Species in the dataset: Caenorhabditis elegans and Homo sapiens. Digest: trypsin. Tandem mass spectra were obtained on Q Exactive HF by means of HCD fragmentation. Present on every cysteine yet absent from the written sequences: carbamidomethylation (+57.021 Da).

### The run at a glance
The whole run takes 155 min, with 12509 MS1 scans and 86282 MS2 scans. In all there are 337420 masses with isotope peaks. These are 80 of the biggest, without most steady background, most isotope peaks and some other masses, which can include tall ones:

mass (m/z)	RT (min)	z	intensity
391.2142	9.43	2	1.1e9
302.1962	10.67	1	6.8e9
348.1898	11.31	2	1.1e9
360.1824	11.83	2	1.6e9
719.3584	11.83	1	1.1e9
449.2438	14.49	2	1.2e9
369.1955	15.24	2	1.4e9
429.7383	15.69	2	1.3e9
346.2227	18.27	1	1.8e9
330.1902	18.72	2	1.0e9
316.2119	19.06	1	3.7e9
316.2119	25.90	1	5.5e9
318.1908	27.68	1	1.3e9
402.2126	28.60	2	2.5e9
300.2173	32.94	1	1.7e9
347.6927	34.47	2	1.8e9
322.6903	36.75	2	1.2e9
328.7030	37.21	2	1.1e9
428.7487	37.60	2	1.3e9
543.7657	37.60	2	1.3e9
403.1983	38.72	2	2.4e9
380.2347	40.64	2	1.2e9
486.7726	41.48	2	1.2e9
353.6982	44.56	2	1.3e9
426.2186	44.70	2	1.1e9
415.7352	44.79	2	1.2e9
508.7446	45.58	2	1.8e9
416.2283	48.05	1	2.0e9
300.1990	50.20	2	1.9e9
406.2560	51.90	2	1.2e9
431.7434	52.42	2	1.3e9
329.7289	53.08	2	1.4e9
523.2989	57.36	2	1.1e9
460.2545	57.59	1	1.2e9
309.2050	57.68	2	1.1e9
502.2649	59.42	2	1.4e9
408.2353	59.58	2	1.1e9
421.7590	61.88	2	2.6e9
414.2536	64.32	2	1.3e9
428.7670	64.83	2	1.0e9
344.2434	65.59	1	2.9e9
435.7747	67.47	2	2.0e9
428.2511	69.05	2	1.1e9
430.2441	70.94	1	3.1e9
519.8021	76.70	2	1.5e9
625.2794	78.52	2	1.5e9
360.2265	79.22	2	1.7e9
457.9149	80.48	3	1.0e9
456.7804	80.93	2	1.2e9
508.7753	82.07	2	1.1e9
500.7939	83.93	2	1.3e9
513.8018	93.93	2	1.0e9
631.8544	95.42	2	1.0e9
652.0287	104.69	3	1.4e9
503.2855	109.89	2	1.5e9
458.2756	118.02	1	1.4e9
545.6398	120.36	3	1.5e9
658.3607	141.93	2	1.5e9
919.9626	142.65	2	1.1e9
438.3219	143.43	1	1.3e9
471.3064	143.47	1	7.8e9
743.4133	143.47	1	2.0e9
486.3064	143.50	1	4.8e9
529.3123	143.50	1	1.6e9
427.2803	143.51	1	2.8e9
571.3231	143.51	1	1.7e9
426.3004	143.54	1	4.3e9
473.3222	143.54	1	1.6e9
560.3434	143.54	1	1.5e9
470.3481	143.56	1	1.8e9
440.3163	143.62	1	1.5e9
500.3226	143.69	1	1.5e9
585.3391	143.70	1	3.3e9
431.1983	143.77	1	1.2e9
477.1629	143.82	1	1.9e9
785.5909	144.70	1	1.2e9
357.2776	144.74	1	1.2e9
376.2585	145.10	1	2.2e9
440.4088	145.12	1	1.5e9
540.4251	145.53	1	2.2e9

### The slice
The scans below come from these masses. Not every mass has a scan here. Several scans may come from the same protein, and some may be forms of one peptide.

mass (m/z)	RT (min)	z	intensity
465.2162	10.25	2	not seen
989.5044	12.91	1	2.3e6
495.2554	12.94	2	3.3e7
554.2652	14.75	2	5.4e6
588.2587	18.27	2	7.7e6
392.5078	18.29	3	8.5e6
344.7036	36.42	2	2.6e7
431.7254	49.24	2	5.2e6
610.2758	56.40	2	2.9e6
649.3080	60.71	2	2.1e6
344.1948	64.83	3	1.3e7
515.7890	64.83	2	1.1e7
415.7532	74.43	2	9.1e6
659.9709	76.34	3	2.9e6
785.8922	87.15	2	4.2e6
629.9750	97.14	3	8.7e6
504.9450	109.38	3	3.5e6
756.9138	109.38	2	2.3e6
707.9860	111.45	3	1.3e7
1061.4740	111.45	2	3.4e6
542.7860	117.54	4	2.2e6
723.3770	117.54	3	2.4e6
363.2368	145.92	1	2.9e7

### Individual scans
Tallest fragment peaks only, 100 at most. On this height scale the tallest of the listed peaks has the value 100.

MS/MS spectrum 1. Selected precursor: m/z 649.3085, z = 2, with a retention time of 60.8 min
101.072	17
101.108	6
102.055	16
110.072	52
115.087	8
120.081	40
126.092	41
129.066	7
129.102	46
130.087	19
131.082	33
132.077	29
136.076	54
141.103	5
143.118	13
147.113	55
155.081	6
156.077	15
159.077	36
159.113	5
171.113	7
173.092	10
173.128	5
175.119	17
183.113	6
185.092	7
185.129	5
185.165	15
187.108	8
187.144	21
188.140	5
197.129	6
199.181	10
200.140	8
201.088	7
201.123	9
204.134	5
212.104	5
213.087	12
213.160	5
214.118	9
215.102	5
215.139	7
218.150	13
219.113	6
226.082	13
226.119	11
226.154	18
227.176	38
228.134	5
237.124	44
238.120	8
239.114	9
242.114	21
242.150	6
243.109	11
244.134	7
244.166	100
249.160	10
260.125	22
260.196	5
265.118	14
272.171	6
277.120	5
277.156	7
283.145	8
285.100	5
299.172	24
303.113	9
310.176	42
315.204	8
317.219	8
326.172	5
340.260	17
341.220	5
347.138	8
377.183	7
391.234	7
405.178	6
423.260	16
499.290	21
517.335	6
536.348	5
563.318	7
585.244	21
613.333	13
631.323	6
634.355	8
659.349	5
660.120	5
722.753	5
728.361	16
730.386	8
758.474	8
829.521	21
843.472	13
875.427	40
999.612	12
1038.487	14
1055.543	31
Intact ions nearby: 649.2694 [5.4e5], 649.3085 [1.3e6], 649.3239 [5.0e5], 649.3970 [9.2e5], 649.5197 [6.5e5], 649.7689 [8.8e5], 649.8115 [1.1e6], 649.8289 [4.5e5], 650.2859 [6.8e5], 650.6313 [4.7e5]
ID: SATYFDNPSAPK
Reliability: confident, 99%
From: Bifunctional heparan sulfate N-deacetylase/N-sulfotransferase 1 (hst-1, Q966W3)
Interpreted peaks:
mz,ion
244.166,y2
147.113,y1
136.076,immonium Y
129.102,y1-18
120.081,immonium F
875.427,y8
159.077,b2
131.082,a2
260.125,b3
242.114,b3-18
499.290,y5
130.087,y1-17
226.154,y2-18
728.361,y7
1038.487,y9
613.333,y6
315.204,y3
405.178,b4-18
101.108,immonium K

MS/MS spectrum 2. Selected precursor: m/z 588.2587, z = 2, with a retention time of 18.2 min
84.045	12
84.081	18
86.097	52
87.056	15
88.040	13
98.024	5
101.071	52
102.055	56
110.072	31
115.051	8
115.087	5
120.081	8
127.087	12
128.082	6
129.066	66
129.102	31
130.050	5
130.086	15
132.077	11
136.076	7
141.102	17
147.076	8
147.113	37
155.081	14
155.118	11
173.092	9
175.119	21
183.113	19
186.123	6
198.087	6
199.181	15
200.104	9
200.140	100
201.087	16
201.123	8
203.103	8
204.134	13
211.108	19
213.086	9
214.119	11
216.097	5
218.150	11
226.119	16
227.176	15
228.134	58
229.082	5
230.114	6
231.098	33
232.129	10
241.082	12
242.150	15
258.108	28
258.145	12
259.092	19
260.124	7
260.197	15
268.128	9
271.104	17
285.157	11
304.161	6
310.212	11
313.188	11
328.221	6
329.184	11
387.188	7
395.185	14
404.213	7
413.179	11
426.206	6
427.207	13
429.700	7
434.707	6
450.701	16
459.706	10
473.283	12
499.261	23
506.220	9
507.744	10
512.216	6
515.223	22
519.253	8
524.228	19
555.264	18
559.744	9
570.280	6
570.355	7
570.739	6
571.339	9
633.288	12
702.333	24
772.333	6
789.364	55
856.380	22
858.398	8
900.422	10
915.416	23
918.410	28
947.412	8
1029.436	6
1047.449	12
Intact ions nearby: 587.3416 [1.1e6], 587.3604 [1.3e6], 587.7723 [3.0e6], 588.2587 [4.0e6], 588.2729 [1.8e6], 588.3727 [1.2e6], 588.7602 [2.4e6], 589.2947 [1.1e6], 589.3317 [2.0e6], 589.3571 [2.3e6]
ID: GAEESFQRHD
Reliability: confident, 99%
From: Phosphotransferase (hxk-2, Q9XU15)
Interpreted peaks:
mz,ion
129.066,b2
102.055,immonium E
789.364,y6
101.071,a2
110.072,immonium H
258.108,b3
918.410,y7
702.333,y5
515.223,y8-18^2
524.228,y8^2
555.264,y4
271.104,y2
450.701,y7-18^2
395.185,y6^2
427.207,y3
88.040,immonium D
84.045,immonium E-18
1047.449,y8
459.706,y7^2
559.744,y9^2
120.081,immonium F
772.333,y6-17
230.114,a3
1029.436,y8-18

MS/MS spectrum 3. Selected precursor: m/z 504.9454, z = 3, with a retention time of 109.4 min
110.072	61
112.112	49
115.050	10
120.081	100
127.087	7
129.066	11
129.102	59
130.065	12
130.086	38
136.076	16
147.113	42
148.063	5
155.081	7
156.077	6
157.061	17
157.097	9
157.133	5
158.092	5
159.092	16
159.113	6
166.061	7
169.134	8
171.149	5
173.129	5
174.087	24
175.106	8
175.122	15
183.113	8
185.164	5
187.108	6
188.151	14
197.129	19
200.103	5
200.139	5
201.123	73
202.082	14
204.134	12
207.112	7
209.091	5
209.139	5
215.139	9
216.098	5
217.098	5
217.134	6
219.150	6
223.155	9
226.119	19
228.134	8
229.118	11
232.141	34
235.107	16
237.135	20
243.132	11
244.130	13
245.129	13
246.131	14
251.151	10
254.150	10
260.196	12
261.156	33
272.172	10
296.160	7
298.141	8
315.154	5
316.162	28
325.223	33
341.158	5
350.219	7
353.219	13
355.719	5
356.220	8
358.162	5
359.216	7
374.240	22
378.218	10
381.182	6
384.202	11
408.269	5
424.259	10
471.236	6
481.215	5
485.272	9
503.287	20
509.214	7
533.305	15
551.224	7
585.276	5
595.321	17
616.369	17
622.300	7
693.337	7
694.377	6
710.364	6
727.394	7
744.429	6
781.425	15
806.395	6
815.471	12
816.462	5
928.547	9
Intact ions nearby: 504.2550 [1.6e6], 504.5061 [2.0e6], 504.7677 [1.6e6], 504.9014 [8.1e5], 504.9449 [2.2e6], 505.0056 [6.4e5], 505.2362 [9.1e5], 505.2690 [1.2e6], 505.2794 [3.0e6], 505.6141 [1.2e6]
ID: NSFVHLAQIELNK
Reliability: confident, 99%
From: LRRCT domain-containing protein (lron-8, Q9N5D7)
Interpreted peaks:
mz,ion
120.081,immonium F
110.072,immonium H
129.102,y1-18
147.113,y1
130.086,y1-17
261.156,y2
174.087,a2
374.240,y3
503.287,y4
616.369,y5
533.305,y9^2
202.082,b2
244.130,y2-17
815.471,y7
384.202,internal FVH
928.547,y8
485.272,y4-18
356.220,internal IEL
350.219,internal VHL
727.394,y6-17
471.236,internal SFVH
744.429,y6
585.276,b5

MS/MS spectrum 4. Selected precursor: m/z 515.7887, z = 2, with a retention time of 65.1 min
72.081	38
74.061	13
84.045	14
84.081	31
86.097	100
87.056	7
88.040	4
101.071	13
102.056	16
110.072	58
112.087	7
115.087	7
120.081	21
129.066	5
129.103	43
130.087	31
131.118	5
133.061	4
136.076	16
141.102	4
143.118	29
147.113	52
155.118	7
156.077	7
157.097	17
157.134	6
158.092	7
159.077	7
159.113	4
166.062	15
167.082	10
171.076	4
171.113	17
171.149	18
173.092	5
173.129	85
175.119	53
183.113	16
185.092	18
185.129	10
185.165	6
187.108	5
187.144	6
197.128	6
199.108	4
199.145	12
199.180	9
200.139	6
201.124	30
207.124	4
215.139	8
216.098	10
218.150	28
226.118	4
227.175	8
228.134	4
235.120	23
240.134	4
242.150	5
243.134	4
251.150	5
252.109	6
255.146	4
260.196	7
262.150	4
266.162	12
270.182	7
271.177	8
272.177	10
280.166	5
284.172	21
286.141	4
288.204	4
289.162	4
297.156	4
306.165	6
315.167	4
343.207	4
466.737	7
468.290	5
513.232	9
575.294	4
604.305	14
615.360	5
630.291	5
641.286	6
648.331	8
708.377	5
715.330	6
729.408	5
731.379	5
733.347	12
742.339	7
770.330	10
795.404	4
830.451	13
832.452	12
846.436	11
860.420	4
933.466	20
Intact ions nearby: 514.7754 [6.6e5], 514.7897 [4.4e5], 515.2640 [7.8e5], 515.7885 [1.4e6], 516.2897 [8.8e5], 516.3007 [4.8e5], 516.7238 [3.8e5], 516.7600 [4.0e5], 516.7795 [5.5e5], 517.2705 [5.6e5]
ID: SLTNFALHK
Reliability: confident, 99%
From: Thioredoxin domain-containing protein (CELE_D2092.4, P91194)
Interpreted peaks:
mz,ion
86.097,immonium L/I
173.129,a2
110.072,immonium H
147.113,y1
129.103,y1-18
84.081,immonium K-17
130.087,y1-17
201.124,b2
284.172,y2
120.081,immonium F
183.113,b2-18
74.061,immonium T
830.451,y7
266.162,y2-18
87.056,immonium N
729.408,y6
615.360,y5
468.290,y4

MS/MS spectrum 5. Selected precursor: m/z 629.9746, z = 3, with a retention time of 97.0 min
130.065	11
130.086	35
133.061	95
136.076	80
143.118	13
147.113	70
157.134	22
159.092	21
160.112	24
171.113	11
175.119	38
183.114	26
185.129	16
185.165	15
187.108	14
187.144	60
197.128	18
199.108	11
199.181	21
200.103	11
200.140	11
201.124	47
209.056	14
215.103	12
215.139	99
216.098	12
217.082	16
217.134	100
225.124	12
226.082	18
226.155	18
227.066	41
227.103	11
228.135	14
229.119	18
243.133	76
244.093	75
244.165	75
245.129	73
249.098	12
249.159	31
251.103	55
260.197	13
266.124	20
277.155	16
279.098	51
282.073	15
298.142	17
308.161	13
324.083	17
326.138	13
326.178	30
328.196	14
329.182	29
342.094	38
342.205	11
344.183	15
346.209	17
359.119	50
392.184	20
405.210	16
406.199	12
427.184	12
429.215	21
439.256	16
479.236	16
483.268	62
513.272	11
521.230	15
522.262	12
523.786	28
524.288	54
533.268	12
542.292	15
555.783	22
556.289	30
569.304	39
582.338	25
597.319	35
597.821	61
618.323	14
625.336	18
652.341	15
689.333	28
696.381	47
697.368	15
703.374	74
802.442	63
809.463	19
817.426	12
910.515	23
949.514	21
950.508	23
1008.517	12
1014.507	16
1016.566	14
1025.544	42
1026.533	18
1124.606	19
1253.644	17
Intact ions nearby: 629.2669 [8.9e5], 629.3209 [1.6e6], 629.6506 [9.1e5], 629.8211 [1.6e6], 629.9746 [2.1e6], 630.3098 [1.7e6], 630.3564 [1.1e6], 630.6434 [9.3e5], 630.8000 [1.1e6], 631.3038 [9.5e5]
ID: DQDYLEVDTLNVHQAK
Reliability: confident, 99%
From: LRRCT domain-containing protein (lron-8, Q9N5D7)
Interpreted peaks:
mz,ion
136.076,immonium Y
244.093,b2
147.113,y1
483.268,y4
359.119,b3
696.381,y6
201.124,y2-17
1025.544,y9
227.066,b2-17
342.094,b3-17
130.086,y1-17
329.182,y3-17
582.338,y5
910.515,y8
392.184,internal DYL
1124.606,y10
809.463,y7
226.082,b2-18
346.209,y3
1253.644,y11
479.236,internal NVHQ
328.196,y3-18
618.323,y11-18^2
406.199,internal YLE
216.098,a2
1008.517,y9-17
513.272,y9^2
342.205,internal LEV
200.140,y2-18

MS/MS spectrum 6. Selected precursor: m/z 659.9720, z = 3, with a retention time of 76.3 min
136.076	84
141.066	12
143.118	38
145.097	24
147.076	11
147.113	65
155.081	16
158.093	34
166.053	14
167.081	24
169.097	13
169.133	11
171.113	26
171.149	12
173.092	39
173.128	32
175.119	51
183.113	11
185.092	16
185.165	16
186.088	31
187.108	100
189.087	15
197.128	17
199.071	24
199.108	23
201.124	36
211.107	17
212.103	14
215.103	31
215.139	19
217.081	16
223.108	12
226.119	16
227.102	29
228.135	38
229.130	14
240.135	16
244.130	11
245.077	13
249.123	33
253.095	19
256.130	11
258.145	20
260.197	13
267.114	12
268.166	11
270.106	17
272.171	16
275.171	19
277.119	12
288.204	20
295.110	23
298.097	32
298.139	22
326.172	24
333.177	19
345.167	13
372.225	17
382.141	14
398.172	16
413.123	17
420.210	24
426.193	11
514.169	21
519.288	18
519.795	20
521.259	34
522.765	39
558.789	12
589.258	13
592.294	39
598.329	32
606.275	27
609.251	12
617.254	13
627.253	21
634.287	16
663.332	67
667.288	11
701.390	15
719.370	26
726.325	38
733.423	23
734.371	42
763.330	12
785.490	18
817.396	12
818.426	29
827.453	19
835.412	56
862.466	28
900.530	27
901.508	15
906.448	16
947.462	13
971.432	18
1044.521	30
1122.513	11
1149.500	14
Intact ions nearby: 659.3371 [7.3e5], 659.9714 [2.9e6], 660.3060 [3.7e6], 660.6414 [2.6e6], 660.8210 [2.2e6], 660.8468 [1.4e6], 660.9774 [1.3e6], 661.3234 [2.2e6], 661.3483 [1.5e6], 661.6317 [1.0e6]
ID: unknown

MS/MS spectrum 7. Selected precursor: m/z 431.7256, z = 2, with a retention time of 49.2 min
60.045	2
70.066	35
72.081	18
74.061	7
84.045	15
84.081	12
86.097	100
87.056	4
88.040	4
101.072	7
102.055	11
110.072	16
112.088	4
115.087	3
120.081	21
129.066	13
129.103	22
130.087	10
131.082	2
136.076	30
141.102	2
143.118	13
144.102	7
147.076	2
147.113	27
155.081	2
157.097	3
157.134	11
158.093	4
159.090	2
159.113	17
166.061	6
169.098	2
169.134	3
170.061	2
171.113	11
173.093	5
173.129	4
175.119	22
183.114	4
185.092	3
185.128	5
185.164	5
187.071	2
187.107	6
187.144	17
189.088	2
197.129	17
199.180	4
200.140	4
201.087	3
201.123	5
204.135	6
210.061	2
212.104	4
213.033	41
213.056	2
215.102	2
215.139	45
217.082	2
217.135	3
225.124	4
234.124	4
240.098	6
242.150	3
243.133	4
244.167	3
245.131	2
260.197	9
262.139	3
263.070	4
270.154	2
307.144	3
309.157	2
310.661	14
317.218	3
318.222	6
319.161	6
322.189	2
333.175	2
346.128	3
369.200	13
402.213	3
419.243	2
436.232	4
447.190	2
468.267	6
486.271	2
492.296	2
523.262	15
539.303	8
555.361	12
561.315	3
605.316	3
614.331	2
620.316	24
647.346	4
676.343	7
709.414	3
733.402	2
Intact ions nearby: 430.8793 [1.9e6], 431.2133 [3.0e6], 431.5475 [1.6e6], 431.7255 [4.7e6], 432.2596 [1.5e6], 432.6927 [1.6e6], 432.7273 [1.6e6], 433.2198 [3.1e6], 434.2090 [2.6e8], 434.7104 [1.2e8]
ID: EIPSNFR
Reliability: fairly confident, 85%
Close rivals: none of these, doubtful, 15%
From: DOMON domain-containing protein (CELE_R09F10.8, Q23031)
Interpreted peaks:
mz,ion
86.097,immonium L/I
215.139,a2
70.066,immonium P
620.316,y5
175.119,y1
120.081,immonium F
84.045,immonium E-18
523.262,y4
310.661,y5^2
102.055,a1
158.093,y1-17
112.088,immonium R-17
243.133,b2
225.124,b2-18
436.232,y3
87.056,immonium N
262.139,y4^2
322.189,y2
60.045,immonium S
733.402,y6

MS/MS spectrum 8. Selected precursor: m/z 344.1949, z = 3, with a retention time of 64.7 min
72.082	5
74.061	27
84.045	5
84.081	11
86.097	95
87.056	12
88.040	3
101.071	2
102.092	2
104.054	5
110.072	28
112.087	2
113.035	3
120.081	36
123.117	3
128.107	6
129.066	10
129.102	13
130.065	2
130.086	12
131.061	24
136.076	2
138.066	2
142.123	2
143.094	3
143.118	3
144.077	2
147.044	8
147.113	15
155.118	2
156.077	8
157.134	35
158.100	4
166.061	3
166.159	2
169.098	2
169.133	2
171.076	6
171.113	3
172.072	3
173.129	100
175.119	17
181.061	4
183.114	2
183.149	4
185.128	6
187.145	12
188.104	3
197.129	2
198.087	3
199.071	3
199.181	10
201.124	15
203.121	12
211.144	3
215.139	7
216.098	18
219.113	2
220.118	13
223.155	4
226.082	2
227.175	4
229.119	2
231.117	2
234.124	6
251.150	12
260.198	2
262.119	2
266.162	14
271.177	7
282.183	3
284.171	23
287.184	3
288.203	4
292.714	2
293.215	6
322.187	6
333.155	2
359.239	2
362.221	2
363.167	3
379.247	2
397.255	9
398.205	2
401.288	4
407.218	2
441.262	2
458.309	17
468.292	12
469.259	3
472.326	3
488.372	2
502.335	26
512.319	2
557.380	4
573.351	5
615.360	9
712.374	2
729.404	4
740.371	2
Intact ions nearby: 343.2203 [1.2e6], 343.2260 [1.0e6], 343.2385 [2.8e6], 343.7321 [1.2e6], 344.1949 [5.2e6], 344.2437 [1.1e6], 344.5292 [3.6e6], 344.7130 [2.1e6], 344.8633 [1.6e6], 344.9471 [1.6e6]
The same neutral mass as scan 4, in a different charge state and at about the same time. Recurring here: that scan's b2, y1, y2, y4, y5 and y6.
ID: SLTNFALHK
Reliability: confident, 99%
From: Thioredoxin domain-containing protein (CELE_D2092.4, P91194)
Interpreted peaks:
mz,ion
173.129,a2
86.097,immonium L/I
120.081,immonium F
157.134,internal AL-28
110.072,immonium H
74.061,y1^2
284.171,y2
216.098,internal TN
201.124,b2
147.113,y1
266.162,y2-18
129.102,y1-18
187.145,internal LT-28
251.150,internal LH
87.056,immonium N
130.086,y1-17
468.292,y4
84.081,immonium K-17
615.360,y5
397.255,y3
215.139,internal LT
234.124,internal NF-28
322.187,internal ALH
185.128,internal AL
223.155,internal LH-28
729.404,y6
198.087,internal TN-18
469.259,internal FALH
188.104,internal TN-28
363.167,internal TNF
197.129,internal LT-18
407.218,y7-17^2
398.205,b4-18
262.119,internal NF
219.113,internal FA
712.374,y6-17
379.247,y3-18
183.114,b2-18
333.155,internal NFA

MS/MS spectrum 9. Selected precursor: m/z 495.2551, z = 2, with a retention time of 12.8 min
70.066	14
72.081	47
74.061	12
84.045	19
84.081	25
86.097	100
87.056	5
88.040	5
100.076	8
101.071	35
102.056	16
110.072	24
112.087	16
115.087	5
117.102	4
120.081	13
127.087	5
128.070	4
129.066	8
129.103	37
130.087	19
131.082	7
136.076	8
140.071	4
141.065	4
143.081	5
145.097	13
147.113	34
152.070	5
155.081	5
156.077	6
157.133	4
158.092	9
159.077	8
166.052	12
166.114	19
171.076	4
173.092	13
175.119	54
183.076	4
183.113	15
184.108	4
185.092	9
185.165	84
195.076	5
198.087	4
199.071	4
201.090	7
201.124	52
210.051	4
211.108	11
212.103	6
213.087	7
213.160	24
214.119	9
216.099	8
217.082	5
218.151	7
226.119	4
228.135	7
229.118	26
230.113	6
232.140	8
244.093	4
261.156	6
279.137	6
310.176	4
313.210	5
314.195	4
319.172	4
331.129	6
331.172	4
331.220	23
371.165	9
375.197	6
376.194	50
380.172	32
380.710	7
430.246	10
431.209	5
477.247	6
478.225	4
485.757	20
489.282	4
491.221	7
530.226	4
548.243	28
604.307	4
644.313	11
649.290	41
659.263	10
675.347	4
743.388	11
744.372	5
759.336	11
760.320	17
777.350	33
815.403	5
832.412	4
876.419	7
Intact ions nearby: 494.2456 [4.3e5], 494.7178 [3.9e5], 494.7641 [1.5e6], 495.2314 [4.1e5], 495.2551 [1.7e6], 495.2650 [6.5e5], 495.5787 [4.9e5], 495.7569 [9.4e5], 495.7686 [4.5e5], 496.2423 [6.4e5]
ID: IVQTGDGSGR
Reliability: confident, 99%
From: Phosphotransferase (hxk-2, Q9XU15)
Interpreted peaks:
mz,ion
86.097,immonium L/I
185.165,a2
175.119,y1
376.194,y4
72.081,immonium V
649.290,y7
101.071,immonium Q
777.350,y8
380.172,y8-18^2
548.243,y6
213.160,b2
84.045,immonium Q-17
760.320,y8-17
112.087,immonium R-17
74.061,immonium T
759.336,y8-18
158.092,y1-17
232.140,y2
159.077,internal TG
228.135,internal VQ
131.082,internal TG-28
876.419,y9
491.221,y5
230.113,internal QT
212.103,internal QT-18
88.040,immonium D
319.172,y3
141.065,internal TG-18

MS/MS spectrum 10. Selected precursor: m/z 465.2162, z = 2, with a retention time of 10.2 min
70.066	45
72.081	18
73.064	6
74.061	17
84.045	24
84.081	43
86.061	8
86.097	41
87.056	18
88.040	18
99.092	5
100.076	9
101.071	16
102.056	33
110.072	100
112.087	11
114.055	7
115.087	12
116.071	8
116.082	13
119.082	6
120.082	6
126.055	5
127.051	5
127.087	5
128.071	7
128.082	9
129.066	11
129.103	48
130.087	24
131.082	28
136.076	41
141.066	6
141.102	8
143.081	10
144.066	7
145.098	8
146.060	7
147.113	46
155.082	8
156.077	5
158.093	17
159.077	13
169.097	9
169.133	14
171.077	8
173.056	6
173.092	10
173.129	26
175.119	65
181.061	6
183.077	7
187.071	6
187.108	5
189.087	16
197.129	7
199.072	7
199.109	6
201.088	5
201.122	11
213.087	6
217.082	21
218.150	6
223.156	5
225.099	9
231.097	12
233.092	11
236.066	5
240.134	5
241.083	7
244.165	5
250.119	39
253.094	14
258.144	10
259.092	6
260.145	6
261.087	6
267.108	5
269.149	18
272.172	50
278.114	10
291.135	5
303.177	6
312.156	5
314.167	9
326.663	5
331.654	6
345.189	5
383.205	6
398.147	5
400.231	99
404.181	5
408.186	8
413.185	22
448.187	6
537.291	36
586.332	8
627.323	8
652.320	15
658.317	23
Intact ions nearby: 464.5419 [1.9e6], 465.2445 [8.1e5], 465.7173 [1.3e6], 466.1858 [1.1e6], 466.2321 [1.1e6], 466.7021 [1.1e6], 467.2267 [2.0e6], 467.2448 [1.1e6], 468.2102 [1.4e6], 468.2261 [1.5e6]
ID: NYDHPAGR
Reliability: confident, 99%
From: PNPLA domain-containing protein (ipla-6, Q8MXR3)
Interpreted peaks:
mz,ion
110.072,immonium H
400.231,y4
175.119,y1
70.066,immonium P
136.076,immonium Y
250.119,a2
537.291,y5
269.149,y5^2
87.056,a1
88.040,immonium D
158.093,y1-17
652.320,y6
112.087,immonium R-17
278.114,b2
261.087,b2-17
303.177,y3
383.205,y4-17
326.663,y6^2

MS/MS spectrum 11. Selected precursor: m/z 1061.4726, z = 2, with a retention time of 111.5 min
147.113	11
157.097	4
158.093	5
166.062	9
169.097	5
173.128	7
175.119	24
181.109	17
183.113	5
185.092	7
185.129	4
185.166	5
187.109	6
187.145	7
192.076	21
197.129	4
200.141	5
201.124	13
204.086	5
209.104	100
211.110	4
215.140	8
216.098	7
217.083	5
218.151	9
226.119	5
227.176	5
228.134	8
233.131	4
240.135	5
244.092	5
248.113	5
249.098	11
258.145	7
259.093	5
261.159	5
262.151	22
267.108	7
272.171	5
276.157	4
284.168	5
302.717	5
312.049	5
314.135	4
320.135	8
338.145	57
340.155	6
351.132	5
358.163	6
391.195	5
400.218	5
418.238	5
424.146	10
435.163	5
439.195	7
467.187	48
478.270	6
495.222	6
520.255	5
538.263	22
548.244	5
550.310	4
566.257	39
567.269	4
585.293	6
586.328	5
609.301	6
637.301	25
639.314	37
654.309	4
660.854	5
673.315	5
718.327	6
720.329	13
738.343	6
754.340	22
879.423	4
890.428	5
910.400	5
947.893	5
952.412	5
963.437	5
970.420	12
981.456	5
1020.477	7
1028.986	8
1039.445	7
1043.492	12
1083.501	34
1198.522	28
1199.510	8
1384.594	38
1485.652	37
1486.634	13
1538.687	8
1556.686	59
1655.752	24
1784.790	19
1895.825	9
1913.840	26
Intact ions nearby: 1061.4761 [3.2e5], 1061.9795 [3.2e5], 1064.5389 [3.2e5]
ID: AHEEVATWDLTDDTFESR
Reliability: confident, 99%
From: Thioredoxin domain-containing protein (CELE_D2092.4, P91194)
Interpreted peaks:
mz,ion
209.104,b2
1556.686,y13
338.145,b3
467.187,b4
566.257,b5
1384.594,y11
1485.652,y12
639.314,y5
1083.501,y9
1198.522,y10
1913.840,y16
637.301,b6
175.119,y1
1655.752,y14
262.151,y2
754.340,y6
538.263,y4
1784.790,y15
181.109,a2
720.329,b7-18
970.420,y8
249.098,internal HE-18
1895.825,y16-18
320.135,b3-18
1538.687,y13-18
215.140,internal LT
439.195,a4
187.145,internal LT-28
267.108,internal HE
1039.445,b9
738.343,b7
609.301,a6
495.222,internal HEEV
358.163,internal EEV
158.093,y1-17
952.412,y8-18
520.255,y4-18
548.244,b5-18
259.093,internal EE
391.195,y3
217.083,internal TD
197.129,internal LT-18

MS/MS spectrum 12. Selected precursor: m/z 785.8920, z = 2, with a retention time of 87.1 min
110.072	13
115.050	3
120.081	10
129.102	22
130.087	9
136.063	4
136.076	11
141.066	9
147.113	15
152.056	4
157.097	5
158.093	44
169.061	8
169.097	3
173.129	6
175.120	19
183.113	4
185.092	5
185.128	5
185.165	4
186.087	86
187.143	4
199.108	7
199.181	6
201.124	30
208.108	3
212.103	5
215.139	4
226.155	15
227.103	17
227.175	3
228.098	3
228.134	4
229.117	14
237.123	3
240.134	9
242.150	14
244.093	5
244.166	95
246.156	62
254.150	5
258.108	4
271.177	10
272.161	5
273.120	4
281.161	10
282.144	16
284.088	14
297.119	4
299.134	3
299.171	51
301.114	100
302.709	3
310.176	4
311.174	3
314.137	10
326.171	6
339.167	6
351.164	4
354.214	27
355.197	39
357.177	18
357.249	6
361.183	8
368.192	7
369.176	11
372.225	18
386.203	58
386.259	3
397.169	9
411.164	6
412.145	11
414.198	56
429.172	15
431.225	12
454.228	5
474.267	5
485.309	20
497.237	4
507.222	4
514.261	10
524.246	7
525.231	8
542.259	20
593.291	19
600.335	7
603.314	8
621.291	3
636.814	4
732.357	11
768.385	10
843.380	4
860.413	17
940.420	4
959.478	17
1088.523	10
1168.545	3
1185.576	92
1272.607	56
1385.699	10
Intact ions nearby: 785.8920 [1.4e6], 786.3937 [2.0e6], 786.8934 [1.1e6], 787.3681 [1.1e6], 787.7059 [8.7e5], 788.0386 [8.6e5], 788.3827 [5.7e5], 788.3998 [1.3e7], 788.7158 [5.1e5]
ID: NALSPEVQEEIDAR
Reliability: confident, 99%
From: Cytochrome c oxidase polypeptide VIIc (CELE_F29B9.11, Q9GYI1)
Interpreted peaks:
mz,ion
1185.576,y10
186.087,b2
246.156,y2
386.203,b4
1272.607,y11
299.171,b3
158.093,a2
201.124,internal LS
593.291,y10^2
175.120,y1
357.177,internal EVQ
959.478,y8
860.413,y7
227.103,internal PE
282.144,b3-17
229.117,internal EV
369.176,b4-17
732.357,y6
271.177,a3
1088.523,y9
314.137,internal SPE
281.161,b3-18
1385.699,y12
603.314,y5
169.061,b2-17
361.183,y3
368.192,b4-18
199.108,internal PE-28
326.171,internal PEV
173.129,internal LS-28
339.167,internal EVQ-18
474.267,y4
185.128,internal AL
185.092,internal SP
254.150,internal ALS-18
272.161,internal ALS
157.097,internal SP-28
454.228,internal PEVQ
183.113,internal LS-18
843.380,y7-17
228.134,internal VQ
636.814,y11^2
258.108,internal QE
1168.545,y10-17

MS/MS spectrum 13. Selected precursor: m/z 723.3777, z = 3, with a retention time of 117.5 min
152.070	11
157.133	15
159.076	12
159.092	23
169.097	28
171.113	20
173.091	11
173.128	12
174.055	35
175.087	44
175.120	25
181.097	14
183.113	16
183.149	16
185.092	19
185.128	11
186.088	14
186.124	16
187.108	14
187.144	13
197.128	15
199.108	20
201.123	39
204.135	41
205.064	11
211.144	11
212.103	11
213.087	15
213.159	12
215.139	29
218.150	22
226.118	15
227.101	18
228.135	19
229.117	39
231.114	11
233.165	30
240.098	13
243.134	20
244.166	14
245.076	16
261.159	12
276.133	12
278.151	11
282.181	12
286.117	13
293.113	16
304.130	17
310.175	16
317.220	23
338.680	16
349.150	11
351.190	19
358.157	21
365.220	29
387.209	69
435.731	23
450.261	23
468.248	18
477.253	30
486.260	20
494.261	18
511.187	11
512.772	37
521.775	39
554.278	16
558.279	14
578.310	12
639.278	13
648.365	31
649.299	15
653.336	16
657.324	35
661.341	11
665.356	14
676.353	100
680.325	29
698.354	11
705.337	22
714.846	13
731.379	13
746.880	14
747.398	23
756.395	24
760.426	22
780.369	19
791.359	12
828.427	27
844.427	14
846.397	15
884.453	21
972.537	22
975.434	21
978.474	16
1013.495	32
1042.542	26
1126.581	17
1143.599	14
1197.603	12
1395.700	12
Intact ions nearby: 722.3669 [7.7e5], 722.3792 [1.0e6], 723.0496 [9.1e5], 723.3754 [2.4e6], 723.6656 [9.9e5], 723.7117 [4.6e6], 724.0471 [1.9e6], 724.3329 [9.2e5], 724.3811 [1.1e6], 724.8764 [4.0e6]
ID: GHRVPEPPTAIEQVYEFAK
Reliability: confident, 99%
From: Thioredoxin domain-containing protein (CELE_D2092.4, P91194)
Interpreted peaks:
mz,ion
676.353,b6
387.209,b7^2
521.775,b10^2
201.123,y2-17
512.772,b10-18^2
657.324,y5
1013.495,y8
477.253,b9-18^2
365.220,y3
1042.542,b10
756.395,y6
450.261,b4
435.731,b8^2
747.398,b14-18^2
218.150,y2
884.453,y7
486.260,b9^2
351.190,b3
494.261,y4
1126.581,y9
338.680,b6^2
183.113,y3^2
746.880,y13^2
578.310,b11^2
1197.603,y10
1395.700,y12
698.354,y12^2

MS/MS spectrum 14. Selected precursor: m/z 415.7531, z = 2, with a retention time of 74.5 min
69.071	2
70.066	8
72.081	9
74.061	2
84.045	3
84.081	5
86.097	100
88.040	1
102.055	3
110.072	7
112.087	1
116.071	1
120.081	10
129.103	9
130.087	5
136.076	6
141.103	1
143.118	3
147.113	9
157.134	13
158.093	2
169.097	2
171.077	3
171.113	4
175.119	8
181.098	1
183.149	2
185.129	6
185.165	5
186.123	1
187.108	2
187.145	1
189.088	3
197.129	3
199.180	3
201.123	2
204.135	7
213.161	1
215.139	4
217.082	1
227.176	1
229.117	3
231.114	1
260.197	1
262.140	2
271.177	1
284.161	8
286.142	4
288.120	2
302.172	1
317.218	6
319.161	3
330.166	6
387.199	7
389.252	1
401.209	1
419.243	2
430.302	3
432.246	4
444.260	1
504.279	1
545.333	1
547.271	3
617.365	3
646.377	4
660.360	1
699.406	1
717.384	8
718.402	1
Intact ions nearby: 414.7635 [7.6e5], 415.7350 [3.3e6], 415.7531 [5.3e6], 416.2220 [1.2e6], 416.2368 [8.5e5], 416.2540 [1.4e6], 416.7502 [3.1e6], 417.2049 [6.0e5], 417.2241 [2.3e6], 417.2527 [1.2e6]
ID: LATDLLGK
Reliability: confident, 99%
From: DOMON domain-containing protein (CELE_R09F10.8, Q23031)
Interpreted peaks:
mz,ion
86.097,immonium L/I
157.134,a2
147.113,y1
129.103,y1-18
204.135,y2
330.166,internal TDL
185.129,b2
317.218,y3
84.081,immonium K-17
130.087,y1-17
646.377,y6
171.113,internal LG
189.088,internal TD-28
199.180,internal LL-28
143.118,internal LG-28
229.117,internal DL
430.302,y4
201.123,internal DL-28
187.108,y2-17
288.120,internal ATD
74.061,immonium T
217.082,internal TD
227.176,internal LL
401.209,b4
88.040,immonium D
186.123,y2-18
545.333,y5
699.406,y7-18

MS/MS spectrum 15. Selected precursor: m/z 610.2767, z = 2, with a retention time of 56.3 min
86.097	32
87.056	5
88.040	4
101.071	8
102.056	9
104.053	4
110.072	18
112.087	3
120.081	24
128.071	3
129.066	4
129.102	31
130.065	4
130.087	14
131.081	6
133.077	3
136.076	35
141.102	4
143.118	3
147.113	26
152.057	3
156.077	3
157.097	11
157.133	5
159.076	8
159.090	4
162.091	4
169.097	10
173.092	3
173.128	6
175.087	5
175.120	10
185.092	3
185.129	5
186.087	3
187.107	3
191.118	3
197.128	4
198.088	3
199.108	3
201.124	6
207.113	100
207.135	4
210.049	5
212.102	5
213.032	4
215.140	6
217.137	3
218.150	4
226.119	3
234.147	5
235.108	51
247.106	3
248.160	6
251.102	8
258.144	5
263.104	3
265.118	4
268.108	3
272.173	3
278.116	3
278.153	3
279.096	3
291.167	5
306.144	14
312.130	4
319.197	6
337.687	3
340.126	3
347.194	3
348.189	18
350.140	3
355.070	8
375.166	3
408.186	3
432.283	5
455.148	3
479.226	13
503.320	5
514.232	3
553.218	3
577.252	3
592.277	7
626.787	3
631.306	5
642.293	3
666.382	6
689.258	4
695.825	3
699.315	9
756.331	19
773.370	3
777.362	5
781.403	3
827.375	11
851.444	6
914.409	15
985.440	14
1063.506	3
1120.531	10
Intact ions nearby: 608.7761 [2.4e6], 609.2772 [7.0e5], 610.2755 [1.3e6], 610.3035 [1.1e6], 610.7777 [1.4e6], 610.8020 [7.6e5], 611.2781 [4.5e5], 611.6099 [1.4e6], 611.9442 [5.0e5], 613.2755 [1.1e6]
ID: SFASAGGYMGGSK
Reliability: confident, 99%
From: Serine palmitoyltransferase 3 (sptl-3, Q9XVI6)
Interpreted peaks:
mz,ion
207.113,a2
235.108,b2
136.076,immonium Y
129.102,y1-18
147.113,y1
120.081,immonium F
756.331,y8
348.189,y4
914.409,y10
306.144,b3
985.440,y11
130.087,y1-17
479.226,y5
827.375,y9
699.315,y7
101.071,internal AG-28
159.076,internal AS
131.081,internal AS-28
234.147,y2
291.167,y3
129.066,internal AG
104.053,immonium M
278.116,internal GGY
278.153,a3
375.166,b4-18
186.087,internal AGG
642.293,y6

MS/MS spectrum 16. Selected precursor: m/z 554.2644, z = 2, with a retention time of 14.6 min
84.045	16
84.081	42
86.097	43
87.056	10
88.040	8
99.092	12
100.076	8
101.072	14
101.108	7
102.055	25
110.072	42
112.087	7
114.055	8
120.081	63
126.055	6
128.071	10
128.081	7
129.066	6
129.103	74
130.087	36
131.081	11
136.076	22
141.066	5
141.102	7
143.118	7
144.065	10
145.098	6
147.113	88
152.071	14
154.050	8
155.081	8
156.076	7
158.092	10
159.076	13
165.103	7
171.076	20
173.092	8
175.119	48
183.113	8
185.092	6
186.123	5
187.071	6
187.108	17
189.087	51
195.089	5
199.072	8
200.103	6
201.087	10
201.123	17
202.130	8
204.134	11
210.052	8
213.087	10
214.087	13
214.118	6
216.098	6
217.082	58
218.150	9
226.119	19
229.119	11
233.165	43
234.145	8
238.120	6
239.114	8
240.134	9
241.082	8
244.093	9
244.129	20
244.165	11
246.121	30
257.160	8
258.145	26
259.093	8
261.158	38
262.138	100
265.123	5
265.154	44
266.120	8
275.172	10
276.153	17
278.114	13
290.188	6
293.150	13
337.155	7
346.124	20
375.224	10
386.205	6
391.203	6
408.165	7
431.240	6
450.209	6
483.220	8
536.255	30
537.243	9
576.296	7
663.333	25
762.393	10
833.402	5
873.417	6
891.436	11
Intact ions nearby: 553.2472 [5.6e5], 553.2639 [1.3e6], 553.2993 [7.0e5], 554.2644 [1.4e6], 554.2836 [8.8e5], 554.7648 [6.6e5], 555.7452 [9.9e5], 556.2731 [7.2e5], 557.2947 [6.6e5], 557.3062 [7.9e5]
ID: SEEVSTAEQK
Reliability: confident, 99%
From: Protein timeless homolog (tim-1, G5EDN3)
Interpreted peaks:
mz,ion
147.113,y1
129.103,y1-18
217.082,b2
189.087,a2
84.081,immonium K-17
130.087,y1-17
258.145,y2-17
663.333,y6
102.055,immonium E
346.124,b3
84.045,immonium E-18
101.072,immonium Q
891.436,y8
762.393,y7
275.172,y2
199.072,b2-18
257.160,y2-18
576.296,y5
101.108,immonium K
873.417,y8-18
386.205,y3-18

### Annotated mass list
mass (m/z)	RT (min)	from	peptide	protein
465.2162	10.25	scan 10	NYDHPAGR	ipla-6
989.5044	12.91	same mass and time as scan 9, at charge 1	IVQTGDGSGR	hxk-2
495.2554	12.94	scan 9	IVQTGDGSGR	hxk-2
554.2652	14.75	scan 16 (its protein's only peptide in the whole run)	SEEVSTAEQK	tim-1 (rests on one peptide)
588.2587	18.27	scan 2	GAEESFQRHD	hxk-2
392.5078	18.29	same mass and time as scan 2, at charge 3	GAEESFQRHD	hxk-2
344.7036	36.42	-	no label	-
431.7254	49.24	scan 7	EIPSNFR	DOMON domain-containing protein (Q23031)
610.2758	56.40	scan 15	SFASAGGYMGGSK	sptl-3
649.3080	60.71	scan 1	SATYFDNPSAPK	hst-1
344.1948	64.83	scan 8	SLTNFALHK	Thioredoxin domain-containing protein (P91194)
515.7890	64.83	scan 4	SLTNFALHK	Thioredoxin domain-containing protein (P91194)
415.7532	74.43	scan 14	LATDLLGK	DOMON domain-containing protein (Q23031)
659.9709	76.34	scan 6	no label	-
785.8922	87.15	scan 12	NALSPEVQEEIDAR	Cytochrome c oxidase polypeptide VIIc (Q9GYI1)
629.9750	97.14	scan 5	DQDYLEVDTLNVHQAK	lron-8
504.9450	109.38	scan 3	NSFVHLAQIELNK	lron-8
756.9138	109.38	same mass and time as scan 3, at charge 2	NSFVHLAQIELNK	lron-8
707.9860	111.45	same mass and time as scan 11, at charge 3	AHEEVATWDLTDDTFESR	Thioredoxin domain-containing protein (P91194)
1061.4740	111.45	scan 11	AHEEVATWDLTDDTFESR	Thioredoxin domain-containing protein (P91194)
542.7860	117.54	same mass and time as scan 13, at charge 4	GHRVPEPPTAIEQVYEFAK	Thioredoxin domain-containing protein (P91194)
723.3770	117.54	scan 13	GHRVPEPPTAIEQVYEFAK	Thioredoxin domain-containing protein (P91194)
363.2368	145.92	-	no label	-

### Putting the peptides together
- Scans 2 and 9: 2 peptides of Phosphotransferase (hxk-2, Q9XU15). These scans cover residues 468-477 and 543-552 of its 552 residues.
- Scans 3 and 5: 2 peptides of LRRCT domain-containing protein (lron-8, Q9N5D7). These scans cover residues 43-58 and 151-163 of its 341 residues.
- Scans 4, 8, 11 and 13: 3 peptides of Thioredoxin domain-containing protein (CELE_D2092.4, P91194). These scans cover residues 179-196, 286-294 and 300-318 of its 363 residues.
- Scans 7 and 14: 2 peptides of DOMON domain-containing protein (CELE_R09F10.8, Q23031). These scans cover residues 129-135 and 190-197 of its 372 residues.